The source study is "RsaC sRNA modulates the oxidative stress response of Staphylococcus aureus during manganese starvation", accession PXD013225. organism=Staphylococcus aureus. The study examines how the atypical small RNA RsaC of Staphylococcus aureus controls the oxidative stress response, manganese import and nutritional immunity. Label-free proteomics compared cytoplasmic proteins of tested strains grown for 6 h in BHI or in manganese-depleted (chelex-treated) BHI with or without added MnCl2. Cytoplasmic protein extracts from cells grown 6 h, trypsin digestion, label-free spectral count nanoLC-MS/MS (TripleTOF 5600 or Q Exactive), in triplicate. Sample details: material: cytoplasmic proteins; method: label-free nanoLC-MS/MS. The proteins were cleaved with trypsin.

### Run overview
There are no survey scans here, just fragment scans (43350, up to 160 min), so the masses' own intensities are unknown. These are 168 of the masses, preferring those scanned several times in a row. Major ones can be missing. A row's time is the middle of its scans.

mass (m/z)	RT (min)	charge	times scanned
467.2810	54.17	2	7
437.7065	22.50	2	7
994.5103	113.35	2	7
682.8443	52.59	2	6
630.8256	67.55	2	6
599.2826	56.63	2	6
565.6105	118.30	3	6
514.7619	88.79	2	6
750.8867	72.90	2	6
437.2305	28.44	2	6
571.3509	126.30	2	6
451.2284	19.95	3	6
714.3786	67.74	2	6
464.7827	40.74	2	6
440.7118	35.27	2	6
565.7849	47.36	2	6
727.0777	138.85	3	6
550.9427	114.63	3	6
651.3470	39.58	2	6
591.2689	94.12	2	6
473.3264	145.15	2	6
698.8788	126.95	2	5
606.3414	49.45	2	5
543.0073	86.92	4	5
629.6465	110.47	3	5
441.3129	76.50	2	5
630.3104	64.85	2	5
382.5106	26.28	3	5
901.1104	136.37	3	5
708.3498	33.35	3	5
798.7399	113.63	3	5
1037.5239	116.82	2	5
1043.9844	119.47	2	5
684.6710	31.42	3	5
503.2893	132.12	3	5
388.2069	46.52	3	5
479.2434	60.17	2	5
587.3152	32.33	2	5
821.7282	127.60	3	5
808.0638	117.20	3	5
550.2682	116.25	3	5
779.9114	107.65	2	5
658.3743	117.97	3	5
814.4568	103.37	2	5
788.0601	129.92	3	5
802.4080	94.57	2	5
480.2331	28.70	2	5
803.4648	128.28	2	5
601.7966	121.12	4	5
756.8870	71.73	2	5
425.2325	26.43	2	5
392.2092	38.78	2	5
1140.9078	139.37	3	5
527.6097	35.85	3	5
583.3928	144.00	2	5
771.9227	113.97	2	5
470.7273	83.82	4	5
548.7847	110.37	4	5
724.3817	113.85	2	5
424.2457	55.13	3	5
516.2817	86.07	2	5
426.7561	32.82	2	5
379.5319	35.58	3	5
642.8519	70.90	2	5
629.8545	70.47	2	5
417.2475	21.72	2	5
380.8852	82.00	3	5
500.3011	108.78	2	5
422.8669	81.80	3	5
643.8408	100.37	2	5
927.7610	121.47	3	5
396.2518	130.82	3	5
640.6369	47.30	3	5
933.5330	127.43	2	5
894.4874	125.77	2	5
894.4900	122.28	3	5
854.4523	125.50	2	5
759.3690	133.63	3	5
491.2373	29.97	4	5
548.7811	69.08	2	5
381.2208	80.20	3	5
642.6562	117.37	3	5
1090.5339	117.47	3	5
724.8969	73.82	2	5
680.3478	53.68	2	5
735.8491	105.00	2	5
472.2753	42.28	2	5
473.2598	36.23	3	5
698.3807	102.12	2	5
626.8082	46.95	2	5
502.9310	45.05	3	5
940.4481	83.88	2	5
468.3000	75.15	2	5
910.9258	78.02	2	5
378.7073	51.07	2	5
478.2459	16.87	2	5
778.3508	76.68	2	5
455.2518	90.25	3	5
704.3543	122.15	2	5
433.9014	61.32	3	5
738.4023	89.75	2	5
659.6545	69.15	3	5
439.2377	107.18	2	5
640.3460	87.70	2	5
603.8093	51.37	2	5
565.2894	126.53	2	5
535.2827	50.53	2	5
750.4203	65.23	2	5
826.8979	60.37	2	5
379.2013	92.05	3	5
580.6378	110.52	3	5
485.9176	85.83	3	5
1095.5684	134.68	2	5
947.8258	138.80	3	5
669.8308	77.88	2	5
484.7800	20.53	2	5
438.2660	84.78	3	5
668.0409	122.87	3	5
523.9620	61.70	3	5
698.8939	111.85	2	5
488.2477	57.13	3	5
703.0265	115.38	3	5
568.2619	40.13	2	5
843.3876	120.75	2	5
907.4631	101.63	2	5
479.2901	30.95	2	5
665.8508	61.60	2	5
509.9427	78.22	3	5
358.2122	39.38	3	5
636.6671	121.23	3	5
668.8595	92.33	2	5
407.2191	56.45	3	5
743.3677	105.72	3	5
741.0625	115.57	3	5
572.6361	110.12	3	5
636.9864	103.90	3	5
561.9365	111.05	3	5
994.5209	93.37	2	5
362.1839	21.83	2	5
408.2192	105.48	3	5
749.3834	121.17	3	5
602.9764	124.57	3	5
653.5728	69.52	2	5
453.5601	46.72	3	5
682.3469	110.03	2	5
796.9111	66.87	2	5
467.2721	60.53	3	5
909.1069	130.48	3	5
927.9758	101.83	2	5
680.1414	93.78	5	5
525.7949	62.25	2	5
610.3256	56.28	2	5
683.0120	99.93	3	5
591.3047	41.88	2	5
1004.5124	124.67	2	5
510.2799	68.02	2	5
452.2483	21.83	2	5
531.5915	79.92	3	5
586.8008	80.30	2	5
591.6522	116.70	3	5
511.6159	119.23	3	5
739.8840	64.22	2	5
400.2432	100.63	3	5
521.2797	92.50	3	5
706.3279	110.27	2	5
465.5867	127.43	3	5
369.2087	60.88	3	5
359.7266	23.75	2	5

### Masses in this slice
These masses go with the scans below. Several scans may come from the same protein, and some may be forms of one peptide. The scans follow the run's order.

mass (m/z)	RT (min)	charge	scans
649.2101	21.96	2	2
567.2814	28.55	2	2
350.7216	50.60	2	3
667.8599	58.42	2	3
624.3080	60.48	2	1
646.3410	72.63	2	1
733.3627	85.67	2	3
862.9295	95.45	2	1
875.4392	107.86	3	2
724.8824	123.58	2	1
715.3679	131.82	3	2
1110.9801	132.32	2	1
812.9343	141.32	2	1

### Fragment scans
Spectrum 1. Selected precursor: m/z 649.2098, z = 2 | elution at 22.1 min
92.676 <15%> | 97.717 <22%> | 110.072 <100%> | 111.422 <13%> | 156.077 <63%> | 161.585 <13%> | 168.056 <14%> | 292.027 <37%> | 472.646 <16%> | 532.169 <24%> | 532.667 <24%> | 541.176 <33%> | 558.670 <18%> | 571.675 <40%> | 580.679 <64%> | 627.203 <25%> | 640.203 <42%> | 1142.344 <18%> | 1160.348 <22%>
Plausible peptides: not identified

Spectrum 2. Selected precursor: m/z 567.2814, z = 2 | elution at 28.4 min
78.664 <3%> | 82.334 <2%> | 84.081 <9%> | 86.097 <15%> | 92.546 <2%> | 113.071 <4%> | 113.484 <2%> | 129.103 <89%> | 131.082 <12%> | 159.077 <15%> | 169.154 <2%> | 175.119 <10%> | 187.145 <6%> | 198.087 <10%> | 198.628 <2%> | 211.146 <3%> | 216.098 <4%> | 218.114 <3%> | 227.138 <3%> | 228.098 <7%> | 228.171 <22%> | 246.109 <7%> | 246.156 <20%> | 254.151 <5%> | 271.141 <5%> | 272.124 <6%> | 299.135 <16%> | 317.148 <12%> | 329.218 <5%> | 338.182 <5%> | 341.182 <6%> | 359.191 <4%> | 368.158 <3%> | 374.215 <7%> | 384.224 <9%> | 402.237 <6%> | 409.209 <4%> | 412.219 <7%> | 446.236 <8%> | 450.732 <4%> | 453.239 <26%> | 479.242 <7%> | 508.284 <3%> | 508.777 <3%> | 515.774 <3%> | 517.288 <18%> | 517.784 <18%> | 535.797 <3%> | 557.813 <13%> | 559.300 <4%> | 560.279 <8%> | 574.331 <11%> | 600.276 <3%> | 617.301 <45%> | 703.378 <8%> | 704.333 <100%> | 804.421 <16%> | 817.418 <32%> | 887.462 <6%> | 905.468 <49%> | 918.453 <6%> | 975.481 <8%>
Plausible peptides:
#1 ASGTLSGGEAQR [99%]
Source protein: UvrABC system protein A (uvrA, P63382)
Interpreted peaks:
78.664 <3%> (n/a) | 82.334 <2%> (n/a) | 84.081 <9%> (n/a) | 86.097 <15%> (imm(L/I)) | 92.546 <2%> (n/a) | 113.071 <4%> (n/a) | 113.484 <2%> (n/a) | 129.103 <89%> (n/a) | 131.082 <12%> (a2) | 159.077 <15%> (b2) | 169.154 <2%> (n/a) | 175.119 <10%> (y1) | 187.145 <6%> (n/a) | 198.087 <10%> (b3-H2O) | 198.628 <2%> (n/a) | 211.146 <3%> (n/a) | 216.098 <4%> (b3) | 218.114 <3%> (n/a) | 227.138 <3%> (n/a) | 228.098 <7%> (internal-SGT-H2O) | 228.171 <22%> (n/a) | 246.109 <7%> (internal-SGT) | 246.156 <20%> (n/a) | 254.151 <5%> (n/a) | 271.141 <5%> (n/a) | 272.124 <6%> (n/a) | 299.135 <16%> (b4-H2O) | 317.148 <12%> (b4) | 329.218 <5%> (n/a) | 338.182 <5%> (n/a) | 341.182 <6%> (n/a) | 359.191 <4%> (internal-SGTL) | 368.158 <3%> (n/a) | 374.215 <7%> (y3) | 384.224 <9%> (n/a) | 402.237 <6%> (n/a) | 409.209 <4%> (y8^2+) | 412.219 <7%> (b5-H2O) | 446.236 <8%> (n/a) | 450.732 <4%> (y9-H2O^2+) | 453.239 <26%> (n/a) | 479.242 <7%> (y10-H2O^2+) | 508.284 <3%> (n/a) | 508.777 <3%> (n/a) | 515.774 <3%> (n/a) | 517.288 <18%> (n/a) | 517.784 <18%> (n/a) | 535.797 <3%> (n/a) | 557.813 <13%> (n/a) | 559.300 <4%> (n/a) | 560.279 <8%> (y5) | 574.331 <11%> (n/a) | 600.276 <3%> (y6-NH3) | 617.301 <45%> (y6) | 703.378 <8%> (n/a) | 704.333 <100%> (y7) | 804.421 <16%> (n/a) | 817.418 <32%> (y8) | 887.462 <6%> (n/a) | 905.468 <49%> (n/a) | 918.453 <6%> (n/a) | 975.481 <8%> (y10)
Probably mixed in: VKTTEKAEAR, 2+, precursor 566.82. Ions: 228.171 [b2], 246.156 [y2], 329.218 [b3], 446.236 [y4], 574.331 [y5], 703.378 [y6], 804.421 [y7], 905.468 [y8]

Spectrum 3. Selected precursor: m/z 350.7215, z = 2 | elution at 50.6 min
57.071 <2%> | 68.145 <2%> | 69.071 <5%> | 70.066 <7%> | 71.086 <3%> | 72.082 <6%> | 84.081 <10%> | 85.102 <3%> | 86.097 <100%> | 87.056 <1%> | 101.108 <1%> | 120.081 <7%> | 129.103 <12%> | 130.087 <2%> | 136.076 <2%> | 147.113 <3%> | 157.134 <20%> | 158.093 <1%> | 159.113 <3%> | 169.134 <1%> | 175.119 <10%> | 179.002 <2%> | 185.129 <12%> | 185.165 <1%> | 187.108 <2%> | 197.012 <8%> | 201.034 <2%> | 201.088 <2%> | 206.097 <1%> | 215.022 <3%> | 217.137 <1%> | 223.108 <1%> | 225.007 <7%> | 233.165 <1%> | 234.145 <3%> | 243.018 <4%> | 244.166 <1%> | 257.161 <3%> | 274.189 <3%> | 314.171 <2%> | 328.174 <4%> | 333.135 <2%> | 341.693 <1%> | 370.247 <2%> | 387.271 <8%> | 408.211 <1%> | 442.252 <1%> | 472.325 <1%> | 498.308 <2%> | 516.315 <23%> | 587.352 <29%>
Plausible peptides: not identified

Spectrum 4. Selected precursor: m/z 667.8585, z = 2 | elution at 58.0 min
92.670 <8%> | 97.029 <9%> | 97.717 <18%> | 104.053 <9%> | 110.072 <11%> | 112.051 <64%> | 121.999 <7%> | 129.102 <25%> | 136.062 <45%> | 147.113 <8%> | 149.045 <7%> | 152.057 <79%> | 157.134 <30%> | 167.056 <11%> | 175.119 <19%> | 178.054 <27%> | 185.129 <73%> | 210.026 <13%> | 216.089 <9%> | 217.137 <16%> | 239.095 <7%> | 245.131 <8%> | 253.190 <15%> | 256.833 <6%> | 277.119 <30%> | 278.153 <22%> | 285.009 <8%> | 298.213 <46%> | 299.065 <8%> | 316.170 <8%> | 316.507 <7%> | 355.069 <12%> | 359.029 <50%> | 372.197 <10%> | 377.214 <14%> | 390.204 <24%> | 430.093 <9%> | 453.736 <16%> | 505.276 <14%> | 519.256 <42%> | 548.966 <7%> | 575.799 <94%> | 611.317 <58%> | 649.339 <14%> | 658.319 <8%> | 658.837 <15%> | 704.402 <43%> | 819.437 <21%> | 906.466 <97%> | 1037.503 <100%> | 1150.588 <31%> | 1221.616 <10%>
Plausible peptides:
#1 IAIMSDKAQTTR [99%]
Source protein: GTPase Era (era, P64084)
Interpreted peaks:
92.670 <8%> (n/a) | 97.029 <9%> (n/a) | 97.717 <18%> (n/a) | 104.053 <9%> (imm(M)) | 110.072 <11%> (n/a) | 112.051 <64%> (n/a) | 121.999 <7%> (n/a) | 129.102 <25%> (n/a) | 136.062 <45%> (n/a) | 147.113 <8%> (n/a) | 149.045 <7%> (n/a) | 152.057 <79%> (n/a) | 157.134 <30%> (a2) | 167.056 <11%> (n/a) | 175.119 <19%> (y1) | 178.054 <27%> (n/a) | 185.129 <73%> (b2) | 210.026 <13%> (n/a) | 216.089 <9%> (n/a) | 217.137 <16%> (internal-IM-CO) | 239.095 <7%> (n/a) | 245.131 <8%> (internal-IM) | 253.190 <15%> (n/a) | 256.833 <6%> (n/a) | 277.119 <30%> (n/a) | 278.153 <22%> (n/a) | 285.009 <8%> (n/a) | 298.213 <46%> (b3) | 299.065 <8%> (n/a) | 316.170 <8%> (internal-AIM) | 316.507 <7%> (n/a) | 355.069 <12%> (n/a) | 359.029 <50%> (n/a) | 372.197 <10%> (n/a) | 377.214 <14%> (y3) | 390.204 <24%> (n/a) | 430.093 <9%> (n/a) | 453.736 <16%> (y8^2+) | 505.276 <14%> (y4) | 519.256 <42%> (y9^2+) | 548.966 <7%> (n/a) | 575.799 <94%> (y10^2+) | 611.317 <58%> (y11^2+) | 649.339 <14%> (n/a) | 658.319 <8%> (n/a) | 658.837 <15%> (n/a) | 704.402 <43%> (y6) | 819.437 <21%> (y7) | 906.466 <97%> (y8) | 1037.503 <100%> (y9) | 1150.588 <31%> (y10) | 1221.616 <10%> (y11)

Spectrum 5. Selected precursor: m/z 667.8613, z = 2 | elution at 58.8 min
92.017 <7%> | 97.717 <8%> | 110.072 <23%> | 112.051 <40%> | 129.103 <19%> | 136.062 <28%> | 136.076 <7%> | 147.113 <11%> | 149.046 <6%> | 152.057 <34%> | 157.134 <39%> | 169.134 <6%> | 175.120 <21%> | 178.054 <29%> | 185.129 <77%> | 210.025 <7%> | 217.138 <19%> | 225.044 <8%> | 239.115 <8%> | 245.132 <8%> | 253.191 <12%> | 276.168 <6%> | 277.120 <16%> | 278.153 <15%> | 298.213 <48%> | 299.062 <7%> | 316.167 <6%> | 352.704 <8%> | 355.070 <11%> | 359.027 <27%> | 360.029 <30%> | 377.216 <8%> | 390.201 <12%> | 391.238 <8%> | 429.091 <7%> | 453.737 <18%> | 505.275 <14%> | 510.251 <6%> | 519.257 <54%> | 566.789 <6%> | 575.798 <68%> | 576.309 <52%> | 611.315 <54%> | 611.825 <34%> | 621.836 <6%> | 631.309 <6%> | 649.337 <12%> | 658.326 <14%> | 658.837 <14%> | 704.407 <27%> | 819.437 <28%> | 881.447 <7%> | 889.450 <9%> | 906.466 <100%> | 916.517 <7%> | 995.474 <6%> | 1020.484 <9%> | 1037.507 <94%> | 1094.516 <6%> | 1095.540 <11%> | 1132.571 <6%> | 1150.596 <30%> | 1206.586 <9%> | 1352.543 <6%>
The same precursor as scan 4. The peaks in common include scan 4's y7, y8, y8^2+, y9, y9^2+, y10, y10^2+ and y11^2+.
Plausible peptides:
#1 IAIMSDKAQTTR [99%]
Source protein: GTPase Era (era, P64084)
Interpreted peaks:
92.017 <7%> (n/a) | 97.717 <8%> (n/a) | 110.072 <23%> (n/a) | 112.051 <40%> (n/a) | 129.103 <19%> (n/a) | 136.062 <28%> (n/a) | 136.076 <7%> (n/a) | 147.113 <11%> (n/a) | 149.046 <6%> (n/a) | 152.057 <34%> (n/a) | 157.134 <39%> (a2) | 169.134 <6%> (n/a) | 175.120 <21%> (y1) | 178.054 <29%> (n/a) | 185.129 <77%> (b2) | 210.025 <7%> (n/a) | 217.138 <19%> (internal-IM-CO) | 225.044 <8%> (n/a) | 239.115 <8%> (n/a) | 245.132 <8%> (internal-IM) | 253.191 <12%> (n/a) | 276.168 <6%> (y2) | 277.120 <16%> (n/a) | 278.153 <15%> (n/a) | 298.213 <48%> (b3) | 299.062 <7%> (n/a) | 316.167 <6%> (internal-AIM) | 352.704 <8%> (y6^2+) | 355.070 <11%> (n/a) | 359.027 <27%> (n/a) | 360.029 <30%> (n/a) | 377.216 <8%> (y3) | 390.201 <12%> (n/a) | 391.238 <8%> (n/a) | 429.091 <7%> (n/a) | 453.737 <18%> (y8^2+) | 505.275 <14%> (y4) | 510.251 <6%> (y9-H2O^2+) | 519.257 <54%> (y9^2+) | 566.789 <6%> (y10-H2O^2+) | 575.798 <68%> (y10^2+) | 576.309 <52%> (y5) | 611.315 <54%> (y11^2+) | 611.825 <34%> (n/a) | 621.836 <6%> (n/a) | 631.309 <6%> (b6) | 649.337 <12%> (n/a) | 658.326 <14%> (n/a) | 658.837 <14%> (n/a) | 704.407 <27%> (y6) | 819.437 <28%> (y7) | 881.447 <7%> (n/a) | 889.450 <9%> (n/a) | 906.466 <100%> (y8) | 916.517 <7%> (n/a) | 995.474 <6%> (n/a) | 1020.484 <9%> (y9-NH3) | 1037.507 <94%> (y9) | 1094.516 <6%> (n/a) | 1095.540 <11%> (n/a) | 1132.571 <6%> (y10-H2O) | 1150.596 <30%> (y10) | 1206.586 <9%> (n/a) | 1352.543 <6%> (n/a)

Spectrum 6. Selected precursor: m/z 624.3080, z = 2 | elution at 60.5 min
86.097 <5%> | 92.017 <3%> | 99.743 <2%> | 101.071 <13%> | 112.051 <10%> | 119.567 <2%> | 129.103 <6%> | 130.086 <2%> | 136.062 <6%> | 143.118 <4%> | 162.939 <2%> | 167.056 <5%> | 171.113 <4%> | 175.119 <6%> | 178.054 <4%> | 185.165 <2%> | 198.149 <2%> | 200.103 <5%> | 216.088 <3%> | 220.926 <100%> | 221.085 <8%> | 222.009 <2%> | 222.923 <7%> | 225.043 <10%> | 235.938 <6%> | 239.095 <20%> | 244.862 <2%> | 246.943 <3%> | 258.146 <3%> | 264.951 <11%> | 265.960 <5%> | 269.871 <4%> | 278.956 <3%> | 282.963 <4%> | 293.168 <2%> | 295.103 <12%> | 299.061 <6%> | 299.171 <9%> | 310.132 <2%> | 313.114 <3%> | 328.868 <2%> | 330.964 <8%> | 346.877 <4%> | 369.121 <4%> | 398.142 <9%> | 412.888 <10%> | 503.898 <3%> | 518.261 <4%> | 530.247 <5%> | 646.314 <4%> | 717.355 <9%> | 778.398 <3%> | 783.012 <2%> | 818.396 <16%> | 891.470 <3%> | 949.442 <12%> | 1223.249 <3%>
Plausible peptides:
#1 VAQMTAQDIDR [99%]
Source protein: DNA-3-methyladenine glycosylase I (G0Y27_02615, A0A6G4Q1J1)
Interpreted peaks:
86.097 <5%> (imm(L/I)) | 92.017 <3%> (n/a) | 99.743 <2%> (n/a) | 101.071 <13%> (imm(Q)) | 112.051 <10%> (n/a) | 119.567 <2%> (n/a) | 129.103 <6%> (n/a) | 130.086 <2%> (n/a) | 136.062 <6%> (n/a) | 143.118 <4%> (a2) | 162.939 <2%> (n/a) | 167.056 <5%> (n/a) | 171.113 <4%> (b2) | 175.119 <6%> (y1) | 178.054 <4%> (n/a) | 185.165 <2%> (n/a) | 198.149 <2%> (n/a) | 200.103 <5%> (n/a) | 216.088 <3%> (n/a) | 220.926 <100%> (n/a) | 221.085 <8%> (n/a) | 222.009 <2%> (n/a) | 222.923 <7%> (n/a) | 225.043 <10%> (n/a) | 235.938 <6%> (n/a) | 239.095 <20%> (n/a) | 244.862 <2%> (n/a) | 246.943 <3%> (n/a) | 258.146 <3%> (n/a) | 264.951 <11%> (n/a) | 265.960 <5%> (n/a) | 269.871 <4%> (n/a) | 278.956 <3%> (n/a) | 282.963 <4%> (n/a) | 293.168 <2%> (n/a) | 295.103 <12%> (n/a) | 299.061 <6%> (n/a) | 299.171 <9%> (b3) | 310.132 <2%> (n/a) | 313.114 <3%> (n/a) | 328.868 <2%> (n/a) | 330.964 <8%> (n/a) | 346.877 <4%> (n/a) | 369.121 <4%> (n/a) | 398.142 <9%> (n/a) | 412.888 <10%> (n/a) | 503.898 <3%> (n/a) | 518.261 <4%> (y4) | 530.247 <5%> (y9-H2O^2+) | 646.314 <4%> (y5) | 717.355 <9%> (y6) | 778.398 <3%> (n/a) | 783.012 <2%> (n/a) | 818.396 <16%> (y7) | 891.470 <3%> (n/a) | 949.442 <12%> (y8) | 1223.249 <3%> (n/a)

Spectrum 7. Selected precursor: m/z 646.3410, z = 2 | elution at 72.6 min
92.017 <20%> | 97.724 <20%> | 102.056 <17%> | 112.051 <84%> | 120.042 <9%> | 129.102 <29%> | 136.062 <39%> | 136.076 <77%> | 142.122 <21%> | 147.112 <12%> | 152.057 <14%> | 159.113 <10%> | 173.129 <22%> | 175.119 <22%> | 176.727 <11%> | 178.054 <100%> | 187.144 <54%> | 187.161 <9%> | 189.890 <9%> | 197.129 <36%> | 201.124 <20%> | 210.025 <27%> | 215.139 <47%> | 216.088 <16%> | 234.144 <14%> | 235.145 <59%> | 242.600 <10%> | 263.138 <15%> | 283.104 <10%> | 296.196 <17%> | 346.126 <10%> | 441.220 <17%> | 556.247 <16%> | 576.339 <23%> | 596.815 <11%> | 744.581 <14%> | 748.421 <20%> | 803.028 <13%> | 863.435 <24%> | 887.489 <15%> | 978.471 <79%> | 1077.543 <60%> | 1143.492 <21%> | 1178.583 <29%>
Plausible peptides:
#1 ITVDDTATQLSK [99%]
Source protein: DNA-3-methyladenine glycosylase I (G0Y27_02615, A0A6G4Q1J1)
Interpreted peaks:
92.017 <20%> (n/a) | 97.724 <20%> (n/a) | 102.056 <17%> (n/a) | 112.051 <84%> (n/a) | 120.042 <9%> (n/a) | 129.102 <29%> (y1-H2O) | 136.062 <39%> (n/a) | 136.076 <77%> (n/a) | 142.122 <21%> (n/a) | 147.112 <12%> (y1) | 152.057 <14%> (n/a) | 159.113 <10%> (n/a) | 173.129 <22%> (n/a) | 175.119 <22%> (n/a) | 176.727 <11%> (n/a) | 178.054 <100%> (n/a) | 187.144 <54%> (a2) | 187.161 <9%> (n/a) | 189.890 <9%> (n/a) | 197.129 <36%> (b2-H2O) | 201.124 <20%> (n/a) | 210.025 <27%> (n/a) | 215.139 <47%> (b2) | 216.088 <16%> (n/a) | 234.144 <14%> (y2) | 235.145 <59%> (n/a) | 242.600 <10%> (n/a) | 263.138 <15%> (n/a) | 283.104 <10%> (n/a) | 296.196 <17%> (b3-H2O) | 346.126 <10%> (n/a) | 441.220 <17%> (n/a) | 556.247 <16%> (n/a) | 576.339 <23%> (y5) | 596.815 <11%> (n/a) | 744.581 <14%> (n/a) | 748.421 <20%> (y7) | 803.028 <13%> (n/a) | 863.435 <24%> (y8) | 887.489 <15%> (n/a) | 978.471 <79%> (y9) | 1077.543 <60%> (y10) | 1143.492 <21%> (n/a) | 1178.583 <29%> (y11)

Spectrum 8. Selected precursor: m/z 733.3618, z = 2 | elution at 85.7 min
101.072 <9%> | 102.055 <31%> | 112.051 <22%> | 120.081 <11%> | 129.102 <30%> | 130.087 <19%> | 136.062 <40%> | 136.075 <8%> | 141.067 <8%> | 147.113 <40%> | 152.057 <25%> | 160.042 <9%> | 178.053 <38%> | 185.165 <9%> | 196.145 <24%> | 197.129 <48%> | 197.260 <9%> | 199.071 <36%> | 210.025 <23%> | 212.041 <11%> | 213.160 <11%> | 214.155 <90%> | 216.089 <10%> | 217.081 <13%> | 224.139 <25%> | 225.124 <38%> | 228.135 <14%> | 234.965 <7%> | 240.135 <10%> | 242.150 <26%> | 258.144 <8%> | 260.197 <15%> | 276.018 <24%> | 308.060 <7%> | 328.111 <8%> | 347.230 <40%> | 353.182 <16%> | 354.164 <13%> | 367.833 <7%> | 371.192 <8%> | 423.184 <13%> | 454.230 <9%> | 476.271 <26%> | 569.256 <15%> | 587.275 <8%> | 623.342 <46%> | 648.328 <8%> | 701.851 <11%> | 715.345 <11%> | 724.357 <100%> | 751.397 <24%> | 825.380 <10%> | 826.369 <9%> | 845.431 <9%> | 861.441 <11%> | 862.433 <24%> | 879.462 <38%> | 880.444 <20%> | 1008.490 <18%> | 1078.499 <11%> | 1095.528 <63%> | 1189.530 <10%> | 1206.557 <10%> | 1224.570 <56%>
Plausible peptides:
#1 QLESEQQFESLK [99%]
Source protein: Thioredoxin (ACR79_02030, W8UWZ2)
Interpreted peaks:
101.072 <9%> (a1) | 102.055 <31%> (imm(E)) | 112.051 <22%> (n/a) | 120.081 <11%> (imm(F)) | 129.102 <30%> (y1-H2O) | 130.087 <19%> (y1-NH3) | 136.062 <40%> (n/a) | 136.075 <8%> (n/a) | 141.067 <8%> (n/a) | 147.113 <40%> (y1) | 152.057 <25%> (n/a) | 160.042 <9%> (n/a) | 178.053 <38%> (n/a) | 185.165 <9%> (n/a) | 196.145 <24%> (n/a) | 197.129 <48%> (n/a) | 197.260 <9%> (n/a) | 199.071 <36%> (internal-ES-H2O) | 210.025 <23%> (n/a) | 212.041 <11%> (n/a) | 213.160 <11%> (n/a) | 214.155 <90%> (a2) | 216.089 <10%> (n/a) | 217.081 <13%> (internal-ES) | 224.139 <25%> (b2-H2O) | 225.124 <38%> (b2-NH3) | 228.135 <14%> (n/a) | 234.965 <7%> (n/a) | 240.135 <10%> (n/a) | 242.150 <26%> (b2) | 258.144 <8%> (n/a) | 260.197 <15%> (y2) | 276.018 <24%> (n/a) | 308.060 <7%> (n/a) | 328.111 <8%> (n/a) | 347.230 <40%> (y3) | 353.182 <16%> (b3-H2O) | 354.164 <13%> (b3-NH3) | 367.833 <7%> (n/a) | 371.192 <8%> (b3) | 423.184 <13%> (n/a) | 454.230 <9%> (n/a) | 476.271 <26%> (y4) | 569.256 <15%> (b5-H2O) | 587.275 <8%> (b5) | 623.342 <46%> (y5) | 648.328 <8%> (n/a) | 701.851 <11%> (n/a) | 715.345 <11%> (n/a) | 724.357 <100%> (parent-H2O^2+) | 751.397 <24%> (y6) | 825.380 <10%> (b7-H2O) | 826.369 <9%> (b7-NH3) | 845.431 <9%> (n/a) | 861.441 <11%> (y7-H2O) | 862.433 <24%> (y7-NH3) | 879.462 <38%> (y7) | 880.444 <20%> (n/a) | 1008.490 <18%> (y8) | 1078.499 <11%> (y9-NH3) | 1095.528 <63%> (y9) | 1189.530 <10%> (n/a) | 1206.557 <10%> (y10-H2O) | 1224.570 <56%> (y10)

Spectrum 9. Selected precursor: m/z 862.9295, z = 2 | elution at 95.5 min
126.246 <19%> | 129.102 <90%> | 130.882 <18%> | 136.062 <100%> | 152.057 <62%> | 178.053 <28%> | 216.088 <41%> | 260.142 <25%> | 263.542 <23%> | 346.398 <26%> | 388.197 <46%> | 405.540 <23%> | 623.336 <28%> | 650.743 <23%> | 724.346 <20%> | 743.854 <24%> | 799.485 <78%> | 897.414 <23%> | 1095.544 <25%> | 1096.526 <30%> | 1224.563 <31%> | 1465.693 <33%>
Against scan 8, this peptide measures about 259.14 Da heavier. Recurring here: that scan's y5, y9 and y10.
Plausible peptides:
#1 MKQLESEQQFESLK [90%]
Source protein: Thioredoxin (ACR79_02030, W8UWZ2)
Interpreted peaks:
126.246 <19%> (n/a) | 129.102 <90%> (y1-H2O) | 130.882 <18%> (n/a) | 136.062 <100%> (n/a) | 152.057 <62%> (n/a) | 178.053 <28%> (n/a) | 216.088 <41%> (n/a) | 260.142 <25%> (b2) | 263.542 <23%> (n/a) | 346.398 <26%> (n/a) | 388.197 <46%> (b3) | 405.540 <23%> (n/a) | 623.336 <28%> (y5) | 650.743 <23%> (n/a) | 724.346 <20%> (y12-H2O^2+) | 743.854 <24%> (n/a) | 799.485 <78%> (n/a) | 897.414 <23%> (n/a) | 1095.544 <25%> (y9) | 1096.526 <30%> (n/a) | 1224.563 <31%> (y10) | 1465.693 <33%> (y12)

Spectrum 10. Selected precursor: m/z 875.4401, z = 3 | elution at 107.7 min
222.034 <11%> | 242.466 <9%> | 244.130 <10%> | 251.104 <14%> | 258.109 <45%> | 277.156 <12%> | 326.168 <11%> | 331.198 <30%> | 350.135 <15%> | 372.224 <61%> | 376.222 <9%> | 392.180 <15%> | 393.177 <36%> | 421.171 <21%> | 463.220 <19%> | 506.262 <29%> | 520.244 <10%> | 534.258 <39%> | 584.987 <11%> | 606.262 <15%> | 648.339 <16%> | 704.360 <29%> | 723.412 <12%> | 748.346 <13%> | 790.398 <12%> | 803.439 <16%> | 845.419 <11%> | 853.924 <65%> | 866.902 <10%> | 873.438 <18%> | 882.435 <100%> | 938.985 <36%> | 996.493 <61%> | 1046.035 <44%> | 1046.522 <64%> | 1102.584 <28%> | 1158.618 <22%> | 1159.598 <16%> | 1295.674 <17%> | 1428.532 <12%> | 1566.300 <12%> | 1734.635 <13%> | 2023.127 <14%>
Plausible peptides:
#1 AADYLVDIGPGAGEHGGQIVSSGTPQK [90%]
Source protein: UvrABC system protein A (uvrA, P63382)
Interpreted peaks:
222.034 <11%> (n/a) | 242.466 <9%> (n/a) | 244.130 <10%> (n/a) | 251.104 <14%> (n/a) | 258.109 <45%> (b3) | 277.156 <12%> (internal-YL) | 326.168 <11%> (n/a) | 331.198 <30%> (n/a) | 350.135 <15%> (internal-ADY) | 372.224 <61%> (y3) | 376.222 <9%> (internal-YLV) | 392.180 <15%> (internal-DYL) | 393.177 <36%> (a4) | 421.171 <21%> (b4) | 463.220 <19%> (internal-ADYL) | 506.262 <29%> (a5) | 520.244 <10%> (n/a) | 534.258 <39%> (b5) | 584.987 <11%> (n/a) | 606.262 <15%> (n/a) | 648.339 <16%> (y13^2+) | 704.360 <29%> (y7) | 723.412 <12%> (n/a) | 748.346 <13%> (b7) | 790.398 <12%> (n/a) | 803.439 <16%> (y8) | 845.419 <11%> (y18-NH3^2+) | 853.924 <65%> (y18^2+) | 866.902 <10%> (n/a) | 873.438 <18%> (y19-H2O^2+) | 882.435 <100%> (y19^2+) | 938.985 <36%> (y20^2+) | 996.493 <61%> (y21^2+) | 1046.035 <44%> (y22^2+) | 1046.522 <64%> (n/a) | 1102.584 <28%> (y23^2+) | 1158.618 <22%> (y12) | 1159.598 <16%> (n/a) | 1295.674 <17%> (y13) | 1428.532 <12%> (n/a) | 1566.300 <12%> (n/a) | 1734.635 <13%> (n/a) | 2023.127 <14%> (n/a)

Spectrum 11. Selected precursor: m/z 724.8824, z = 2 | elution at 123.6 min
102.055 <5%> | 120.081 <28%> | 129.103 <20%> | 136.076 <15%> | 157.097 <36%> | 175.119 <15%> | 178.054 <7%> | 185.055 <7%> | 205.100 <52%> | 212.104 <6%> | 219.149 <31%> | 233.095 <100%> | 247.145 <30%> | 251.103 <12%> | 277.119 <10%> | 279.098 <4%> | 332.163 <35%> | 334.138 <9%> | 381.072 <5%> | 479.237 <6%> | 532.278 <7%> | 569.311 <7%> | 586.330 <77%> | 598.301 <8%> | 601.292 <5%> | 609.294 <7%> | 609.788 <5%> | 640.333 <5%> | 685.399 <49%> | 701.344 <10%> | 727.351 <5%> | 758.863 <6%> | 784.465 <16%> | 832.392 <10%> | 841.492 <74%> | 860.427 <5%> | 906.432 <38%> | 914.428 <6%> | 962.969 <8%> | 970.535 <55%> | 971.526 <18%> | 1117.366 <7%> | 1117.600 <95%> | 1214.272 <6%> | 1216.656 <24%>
Plausible peptides:
#1 TMVFEGVVPNISR [99%]
Source protein: UvrABC system protein A (uvrA, P63382)
Interpreted peaks:
102.055 <5%> (imm(E)) | 120.081 <28%> (imm(F)) | 129.103 <20%> (internal-GV-CO) | 136.076 <15%> (n/a) | 157.097 <36%> (internal-GV) | 175.119 <15%> (y1) | 178.054 <7%> (n/a) | 185.055 <7%> (n/a) | 205.100 <52%> (a2) | 212.104 <6%> (internal-PN) | 219.149 <31%> (internal-VF-CO) | 233.095 <100%> (b2) | 247.145 <30%> (internal-VF) | 251.103 <12%> (n/a) | 277.119 <10%> (internal-FE) | 279.098 <4%> (n/a) | 332.163 <35%> (b3) | 334.138 <9%> (internal-FEG) | 381.072 <5%> (n/a) | 479.237 <6%> (b4) | 532.278 <7%> (n/a) | 569.311 <7%> (n/a) | 586.330 <77%> (y5) | 598.301 <8%> (n/a) | 601.292 <5%> (n/a) | 609.294 <7%> (n/a) | 609.788 <5%> (n/a) | 640.333 <5%> (n/a) | 685.399 <49%> (y6) | 701.344 <10%> (n/a) | 727.351 <5%> (n/a) | 758.863 <6%> (n/a) | 784.465 <16%> (y7) | 832.392 <10%> (n/a) | 841.492 <74%> (y8) | 860.427 <5%> (n/a) | 906.432 <38%> (n/a) | 914.428 <6%> (n/a) | 962.969 <8%> (n/a) | 970.535 <55%> (y9) | 971.526 <18%> (n/a) | 1117.366 <7%> (n/a) | 1117.600 <95%> (y10) | 1214.272 <6%> (n/a) | 1216.656 <24%> (n/a)

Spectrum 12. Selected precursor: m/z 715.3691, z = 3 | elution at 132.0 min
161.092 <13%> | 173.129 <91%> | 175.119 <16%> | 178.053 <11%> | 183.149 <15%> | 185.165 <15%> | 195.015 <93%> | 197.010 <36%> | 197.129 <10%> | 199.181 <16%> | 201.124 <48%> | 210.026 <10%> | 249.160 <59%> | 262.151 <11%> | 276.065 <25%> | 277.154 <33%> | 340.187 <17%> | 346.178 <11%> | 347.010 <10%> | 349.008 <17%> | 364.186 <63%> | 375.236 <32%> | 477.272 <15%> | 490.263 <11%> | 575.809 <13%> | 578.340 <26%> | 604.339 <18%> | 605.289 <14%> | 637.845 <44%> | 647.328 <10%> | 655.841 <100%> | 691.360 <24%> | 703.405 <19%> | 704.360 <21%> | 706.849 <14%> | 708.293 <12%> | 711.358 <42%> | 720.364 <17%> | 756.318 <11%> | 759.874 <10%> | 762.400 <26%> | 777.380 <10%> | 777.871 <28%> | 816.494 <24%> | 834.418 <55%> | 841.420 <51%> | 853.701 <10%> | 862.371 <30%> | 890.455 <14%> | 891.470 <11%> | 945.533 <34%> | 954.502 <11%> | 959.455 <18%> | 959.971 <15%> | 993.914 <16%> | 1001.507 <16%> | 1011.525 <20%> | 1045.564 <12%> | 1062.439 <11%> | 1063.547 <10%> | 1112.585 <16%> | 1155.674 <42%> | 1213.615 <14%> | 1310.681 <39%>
Plausible peptides:
#1 SIYILDEPTTGLHVDDISR [99%]
Source protein: a variant or close relative of UvrABC system protein A (uvrA, P63382)
Interpreted peaks:
161.092 <13%> (n/a) | 173.129 <91%> (a2) | 175.119 <16%> (y1) | 178.053 <11%> (n/a) | 183.149 <15%> (n/a) | 185.165 <15%> (n/a) | 195.015 <93%> (n/a) | 197.010 <36%> (n/a) | 197.129 <10%> (n/a) | 199.181 <16%> (n/a) | 201.124 <48%> (b2) | 210.026 <10%> (n/a) | 249.160 <59%> (internal-IY-CO) | 262.151 <11%> (y2) | 276.065 <25%> (n/a) | 277.154 <33%> (internal-IY) | 340.187 <17%> (n/a) | 346.178 <11%> (b3-H2O) | 347.010 <10%> (n/a) | 349.008 <17%> (n/a) | 364.186 <63%> (b3) | 375.236 <32%> (y3) | 477.272 <15%> (b4) | 490.263 <11%> (y4) | 575.809 <13%> (n/a) | 578.340 <26%> (n/a) | 604.339 <18%> (n/a) | 605.289 <14%> (y5) | 637.845 <44%> (n/a) | 647.328 <10%> (y12-NH3^2+) | 655.841 <100%> (y12^2+) | 691.360 <24%> (n/a) | 703.405 <19%> (n/a) | 704.360 <21%> (y6) | 706.849 <14%> (n/a) | 708.293 <12%> (n/a) | 711.358 <42%> (y13-H2O^2+) | 720.364 <17%> (y13^2+) | 756.318 <11%> (n/a) | 759.874 <10%> (n/a) | 762.400 <26%> (n/a) | 777.380 <10%> (n/a) | 777.871 <28%> (y14^2+) | 816.494 <24%> (n/a) | 834.418 <55%> (b7) | 841.420 <51%> (y7) | 853.701 <10%> (n/a) | 862.371 <30%> (n/a) | 890.455 <14%> (n/a) | 891.470 <11%> (n/a) | 945.533 <34%> (n/a) | 954.502 <11%> (y8) | 959.455 <18%> (n/a) | 959.971 <15%> (n/a) | 993.914 <16%> (n/a) | 1001.507 <16%> (n/a) | 1011.525 <20%> (y9) | 1045.564 <12%> (n/a) | 1062.439 <11%> (n/a) | 1063.547 <10%> (n/a) | 1112.585 <16%> (y10) | 1155.674 <42%> (n/a) | 1213.615 <14%> (y11) | 1310.681 <39%> (y12)

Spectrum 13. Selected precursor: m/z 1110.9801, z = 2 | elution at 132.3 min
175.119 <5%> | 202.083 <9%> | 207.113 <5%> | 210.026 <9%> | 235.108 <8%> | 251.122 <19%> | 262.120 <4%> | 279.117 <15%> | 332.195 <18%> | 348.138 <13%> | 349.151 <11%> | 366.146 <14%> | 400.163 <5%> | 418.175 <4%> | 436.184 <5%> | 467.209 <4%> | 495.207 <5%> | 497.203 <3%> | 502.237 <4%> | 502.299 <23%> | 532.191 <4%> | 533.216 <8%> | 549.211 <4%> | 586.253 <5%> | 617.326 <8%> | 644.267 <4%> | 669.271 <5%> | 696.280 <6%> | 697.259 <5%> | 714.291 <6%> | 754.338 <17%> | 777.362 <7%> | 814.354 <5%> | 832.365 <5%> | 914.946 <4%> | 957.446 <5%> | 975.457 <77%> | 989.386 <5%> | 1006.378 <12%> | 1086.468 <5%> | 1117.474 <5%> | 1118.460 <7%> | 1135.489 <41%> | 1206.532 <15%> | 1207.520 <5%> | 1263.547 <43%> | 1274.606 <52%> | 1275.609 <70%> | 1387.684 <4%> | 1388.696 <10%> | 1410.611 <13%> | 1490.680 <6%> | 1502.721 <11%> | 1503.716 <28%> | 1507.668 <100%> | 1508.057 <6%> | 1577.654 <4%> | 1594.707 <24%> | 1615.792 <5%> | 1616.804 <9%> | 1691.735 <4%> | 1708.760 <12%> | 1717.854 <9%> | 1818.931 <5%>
Plausible peptides:
#1 MFSFNSPFGAC[+57.0215]PTC[+57.0215]DGLGQK [99%]
Source protein: UvrABC system protein A (uvrA, P63382)
Interpreted peaks:
175.119 <5%> (n/a) | 202.083 <9%> (internal-NS) | 207.113 <5%> (internal-FS-CO) | 210.026 <9%> (n/a) | 235.108 <8%> (internal-FS) | 251.122 <19%> (a2) | 262.120 <4%> (internal-FN) | 279.117 <15%> (b2) | 332.195 <18%> (y3) | 348.138 <13%> (b3-H2O) | 349.151 <11%> (internal-SFN) | 366.146 <14%> (b3) | 400.163 <5%> (n/a) | 418.175 <4%> (n/a) | 436.184 <5%> (internal-SFNS) | 467.209 <4%> (n/a) | 495.207 <5%> (b4-H2O) | 497.203 <3%> (n/a) | 502.237 <4%> (n/a) | 502.299 <23%> (y5) | 532.191 <4%> (n/a) | 533.216 <8%> (internal-PFGAC[+57.0215]) | 549.211 <4%> (n/a) | 586.253 <5%> (n/a) | 617.326 <8%> (y6) | 644.267 <4%> (internal-PTC[+57.0215]DGL) | 669.271 <5%> (n/a) | 696.280 <6%> (b6-H2O) | 697.259 <5%> (b6-NH3) | 714.291 <6%> (b6) | 754.338 <17%> (y14^2+) | 777.362 <7%> (y7) | 814.354 <5%> (n/a) | 832.365 <5%> (n/a) | 914.946 <4%> (n/a) | 957.446 <5%> (y9-H2O) | 975.457 <77%> (y9) | 989.386 <5%> (n/a) | 1006.378 <12%> (n/a) | 1086.468 <5%> (b10) | 1117.474 <5%> (y10-H2O) | 1118.460 <7%> (y10-NH3) | 1135.489 <41%> (y10) | 1206.532 <15%> (y11) | 1207.520 <5%> (n/a) | 1263.547 <43%> (y12) | 1274.606 <52%> (n/a) | 1275.609 <70%> (n/a) | 1387.684 <4%> (n/a) | 1388.696 <10%> (n/a) | 1410.611 <13%> (y13) | 1490.680 <6%> (n/a) | 1502.721 <11%> (n/a) | 1503.716 <28%> (n/a) | 1507.668 <100%> (y14) | 1508.057 <6%> (n/a) | 1577.654 <4%> (y15-NH3) | 1594.707 <24%> (y15) | 1615.792 <5%> (n/a) | 1616.804 <9%> (n/a) | 1691.735 <4%> (y16-NH3) | 1708.760 <12%> (y16) | 1717.854 <9%> (n/a) | 1818.931 <5%> (n/a)
Probably mixed in: ATDNTTIDIPEAMVNTELDR, 2+, precursor 1110.03. Ions: 175.119 [y1], 832.365 [b8], 1274.606 [y11], 1387.684 [y12], 1502.721 [y13], 1615.792 [y14]

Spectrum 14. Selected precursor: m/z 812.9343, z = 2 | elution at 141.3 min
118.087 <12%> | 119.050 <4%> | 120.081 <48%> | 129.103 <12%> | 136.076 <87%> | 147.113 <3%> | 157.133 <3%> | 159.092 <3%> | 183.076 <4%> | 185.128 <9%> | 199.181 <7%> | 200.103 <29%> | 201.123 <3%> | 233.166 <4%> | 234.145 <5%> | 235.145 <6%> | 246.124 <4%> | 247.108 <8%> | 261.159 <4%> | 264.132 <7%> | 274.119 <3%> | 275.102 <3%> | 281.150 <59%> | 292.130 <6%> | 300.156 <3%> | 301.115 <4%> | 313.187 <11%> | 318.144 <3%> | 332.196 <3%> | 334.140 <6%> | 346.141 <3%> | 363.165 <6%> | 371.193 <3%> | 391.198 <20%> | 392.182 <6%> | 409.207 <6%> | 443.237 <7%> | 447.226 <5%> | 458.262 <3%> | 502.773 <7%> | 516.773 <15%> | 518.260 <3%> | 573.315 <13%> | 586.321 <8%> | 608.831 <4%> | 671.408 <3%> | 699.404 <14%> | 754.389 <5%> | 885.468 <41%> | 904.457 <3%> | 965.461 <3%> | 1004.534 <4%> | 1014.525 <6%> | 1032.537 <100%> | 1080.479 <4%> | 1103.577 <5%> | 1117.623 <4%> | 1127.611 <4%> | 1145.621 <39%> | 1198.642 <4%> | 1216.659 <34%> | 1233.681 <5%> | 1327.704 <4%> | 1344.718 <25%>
Plausible peptides:
#1 KSIEQIDAFLAQYV [99%]
Source protein: Thioredoxin (ACR79_02030, W8UWZ2)
Interpreted peaks:
118.087 <12%> (y1) | 119.050 <4%> (n/a) | 120.081 <48%> (imm(F)) | 129.103 <12%> (n/a) | 136.076 <87%> (imm(Y)) | 147.113 <3%> (n/a) | 157.133 <3%> (internal-LA-CO) | 159.092 <3%> (n/a) | 183.076 <4%> (n/a) | 185.128 <9%> (internal-LA) | 199.181 <7%> (n/a) | 200.103 <29%> (internal-AQ) | 201.123 <3%> (internal-SI) | 233.166 <4%> (internal-FL-CO) | 234.145 <5%> (n/a) | 235.145 <6%> (n/a) | 246.124 <4%> (n/a) | 247.108 <8%> (n/a) | 261.159 <4%> (internal-FL) | 264.132 <7%> (internal-QY-CO) | 274.119 <3%> (n/a) | 275.102 <3%> (n/a) | 281.150 <59%> (y2) | 292.130 <6%> (internal-QY) | 300.156 <3%> (internal-IDA) | 301.115 <4%> (n/a) | 313.187 <11%> (internal-LAQ) | 318.144 <3%> (n/a) | 332.196 <3%> (internal-AFL) | 334.140 <6%> (internal-DAF) | 346.141 <3%> (n/a) | 363.165 <6%> (internal-AQY) | 371.193 <3%> (internal-IEQ) | 391.198 <20%> (y3-H2O) | 392.182 <6%> (y3-NH3) | 409.207 <6%> (y3) | 443.237 <7%> (b8^2+) | 447.226 <5%> (internal-IDAF) | 458.262 <3%> (b4) | 502.773 <7%> (n/a) | 516.773 <15%> (b9^2+) | 518.260 <3%> (n/a) | 573.315 <13%> (b10^2+) | 586.321 <8%> (b5) | 608.831 <4%> (b11^2+) | 671.408 <3%> (a6) | 699.404 <14%> (b6) | 754.389 <5%> (b13^2+) | 885.468 <41%> (b8) | 904.457 <3%> (n/a) | 965.461 <3%> (n/a) | 1004.534 <4%> (n/a) | 1014.525 <6%> (b9-H2O) | 1032.537 <100%> (b9) | 1080.479 <4%> (n/a) | 1103.577 <5%> (n/a) | 1117.623 <4%> (a10) | 1127.611 <4%> (b10-H2O) | 1145.621 <39%> (b10) | 1198.642 <4%> (b11-H2O) | 1216.659 <34%> (b11) | 1233.681 <5%> (n/a) | 1327.704 <4%> (n/a) | 1344.718 <25%> (b12)

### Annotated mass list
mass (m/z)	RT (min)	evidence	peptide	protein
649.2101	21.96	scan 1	unassigned	-
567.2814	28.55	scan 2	ASGTLSGGEAQR	uvrA
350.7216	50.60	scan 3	unassigned	-
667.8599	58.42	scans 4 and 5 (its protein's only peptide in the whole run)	IAIMSDKAQTTR	era (rests on one peptide)
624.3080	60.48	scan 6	VAQMTAQDIDR	DNA-3-methyladenine glycosylase I (A0A6G4Q1J1)
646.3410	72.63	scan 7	ITVDDTATQLSK	DNA-3-methyladenine glycosylase I (A0A6G4Q1J1)
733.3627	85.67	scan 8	QLESEQQFESLK	Thioredoxin (W8UWZ2)
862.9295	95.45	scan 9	MKQLESEQQFESLK	Thioredoxin (W8UWZ2)
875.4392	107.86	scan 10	AADYLVDIGPGAGEHGGQIVSSGTPQK	uvrA
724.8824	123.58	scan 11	TMVFEGVVPNISR	uvrA
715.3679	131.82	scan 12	SIYILDEPTTGLHVDDISR	a variant or close relative of uvrA
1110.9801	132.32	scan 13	MFSFNSPFGAC[+57.0215]PTC[+57.0215]DGLGQK	uvrA
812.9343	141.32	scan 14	KSIEQIDAFLAQYV	Thioredoxin (W8UWZ2)

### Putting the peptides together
- Scans 2, 10, 11, 12 and 13: 5 peptides of UvrABC system protein A (uvrA, P63382) or of its close relatives.
- Scans 6 and 7: 2 peptides of DNA-3-methyladenine glycosylase I (G0Y27_02615, A0A6G4Q1J1). These scans cover residues 68-78 and 136-147 of its 186 residues.
- Scans 8, 9 and 14: 3 peptides of Thioredoxin (ACR79_02030, W8UWZ2). These scans cover residues 1-14 and 90-103 of its 103 residues.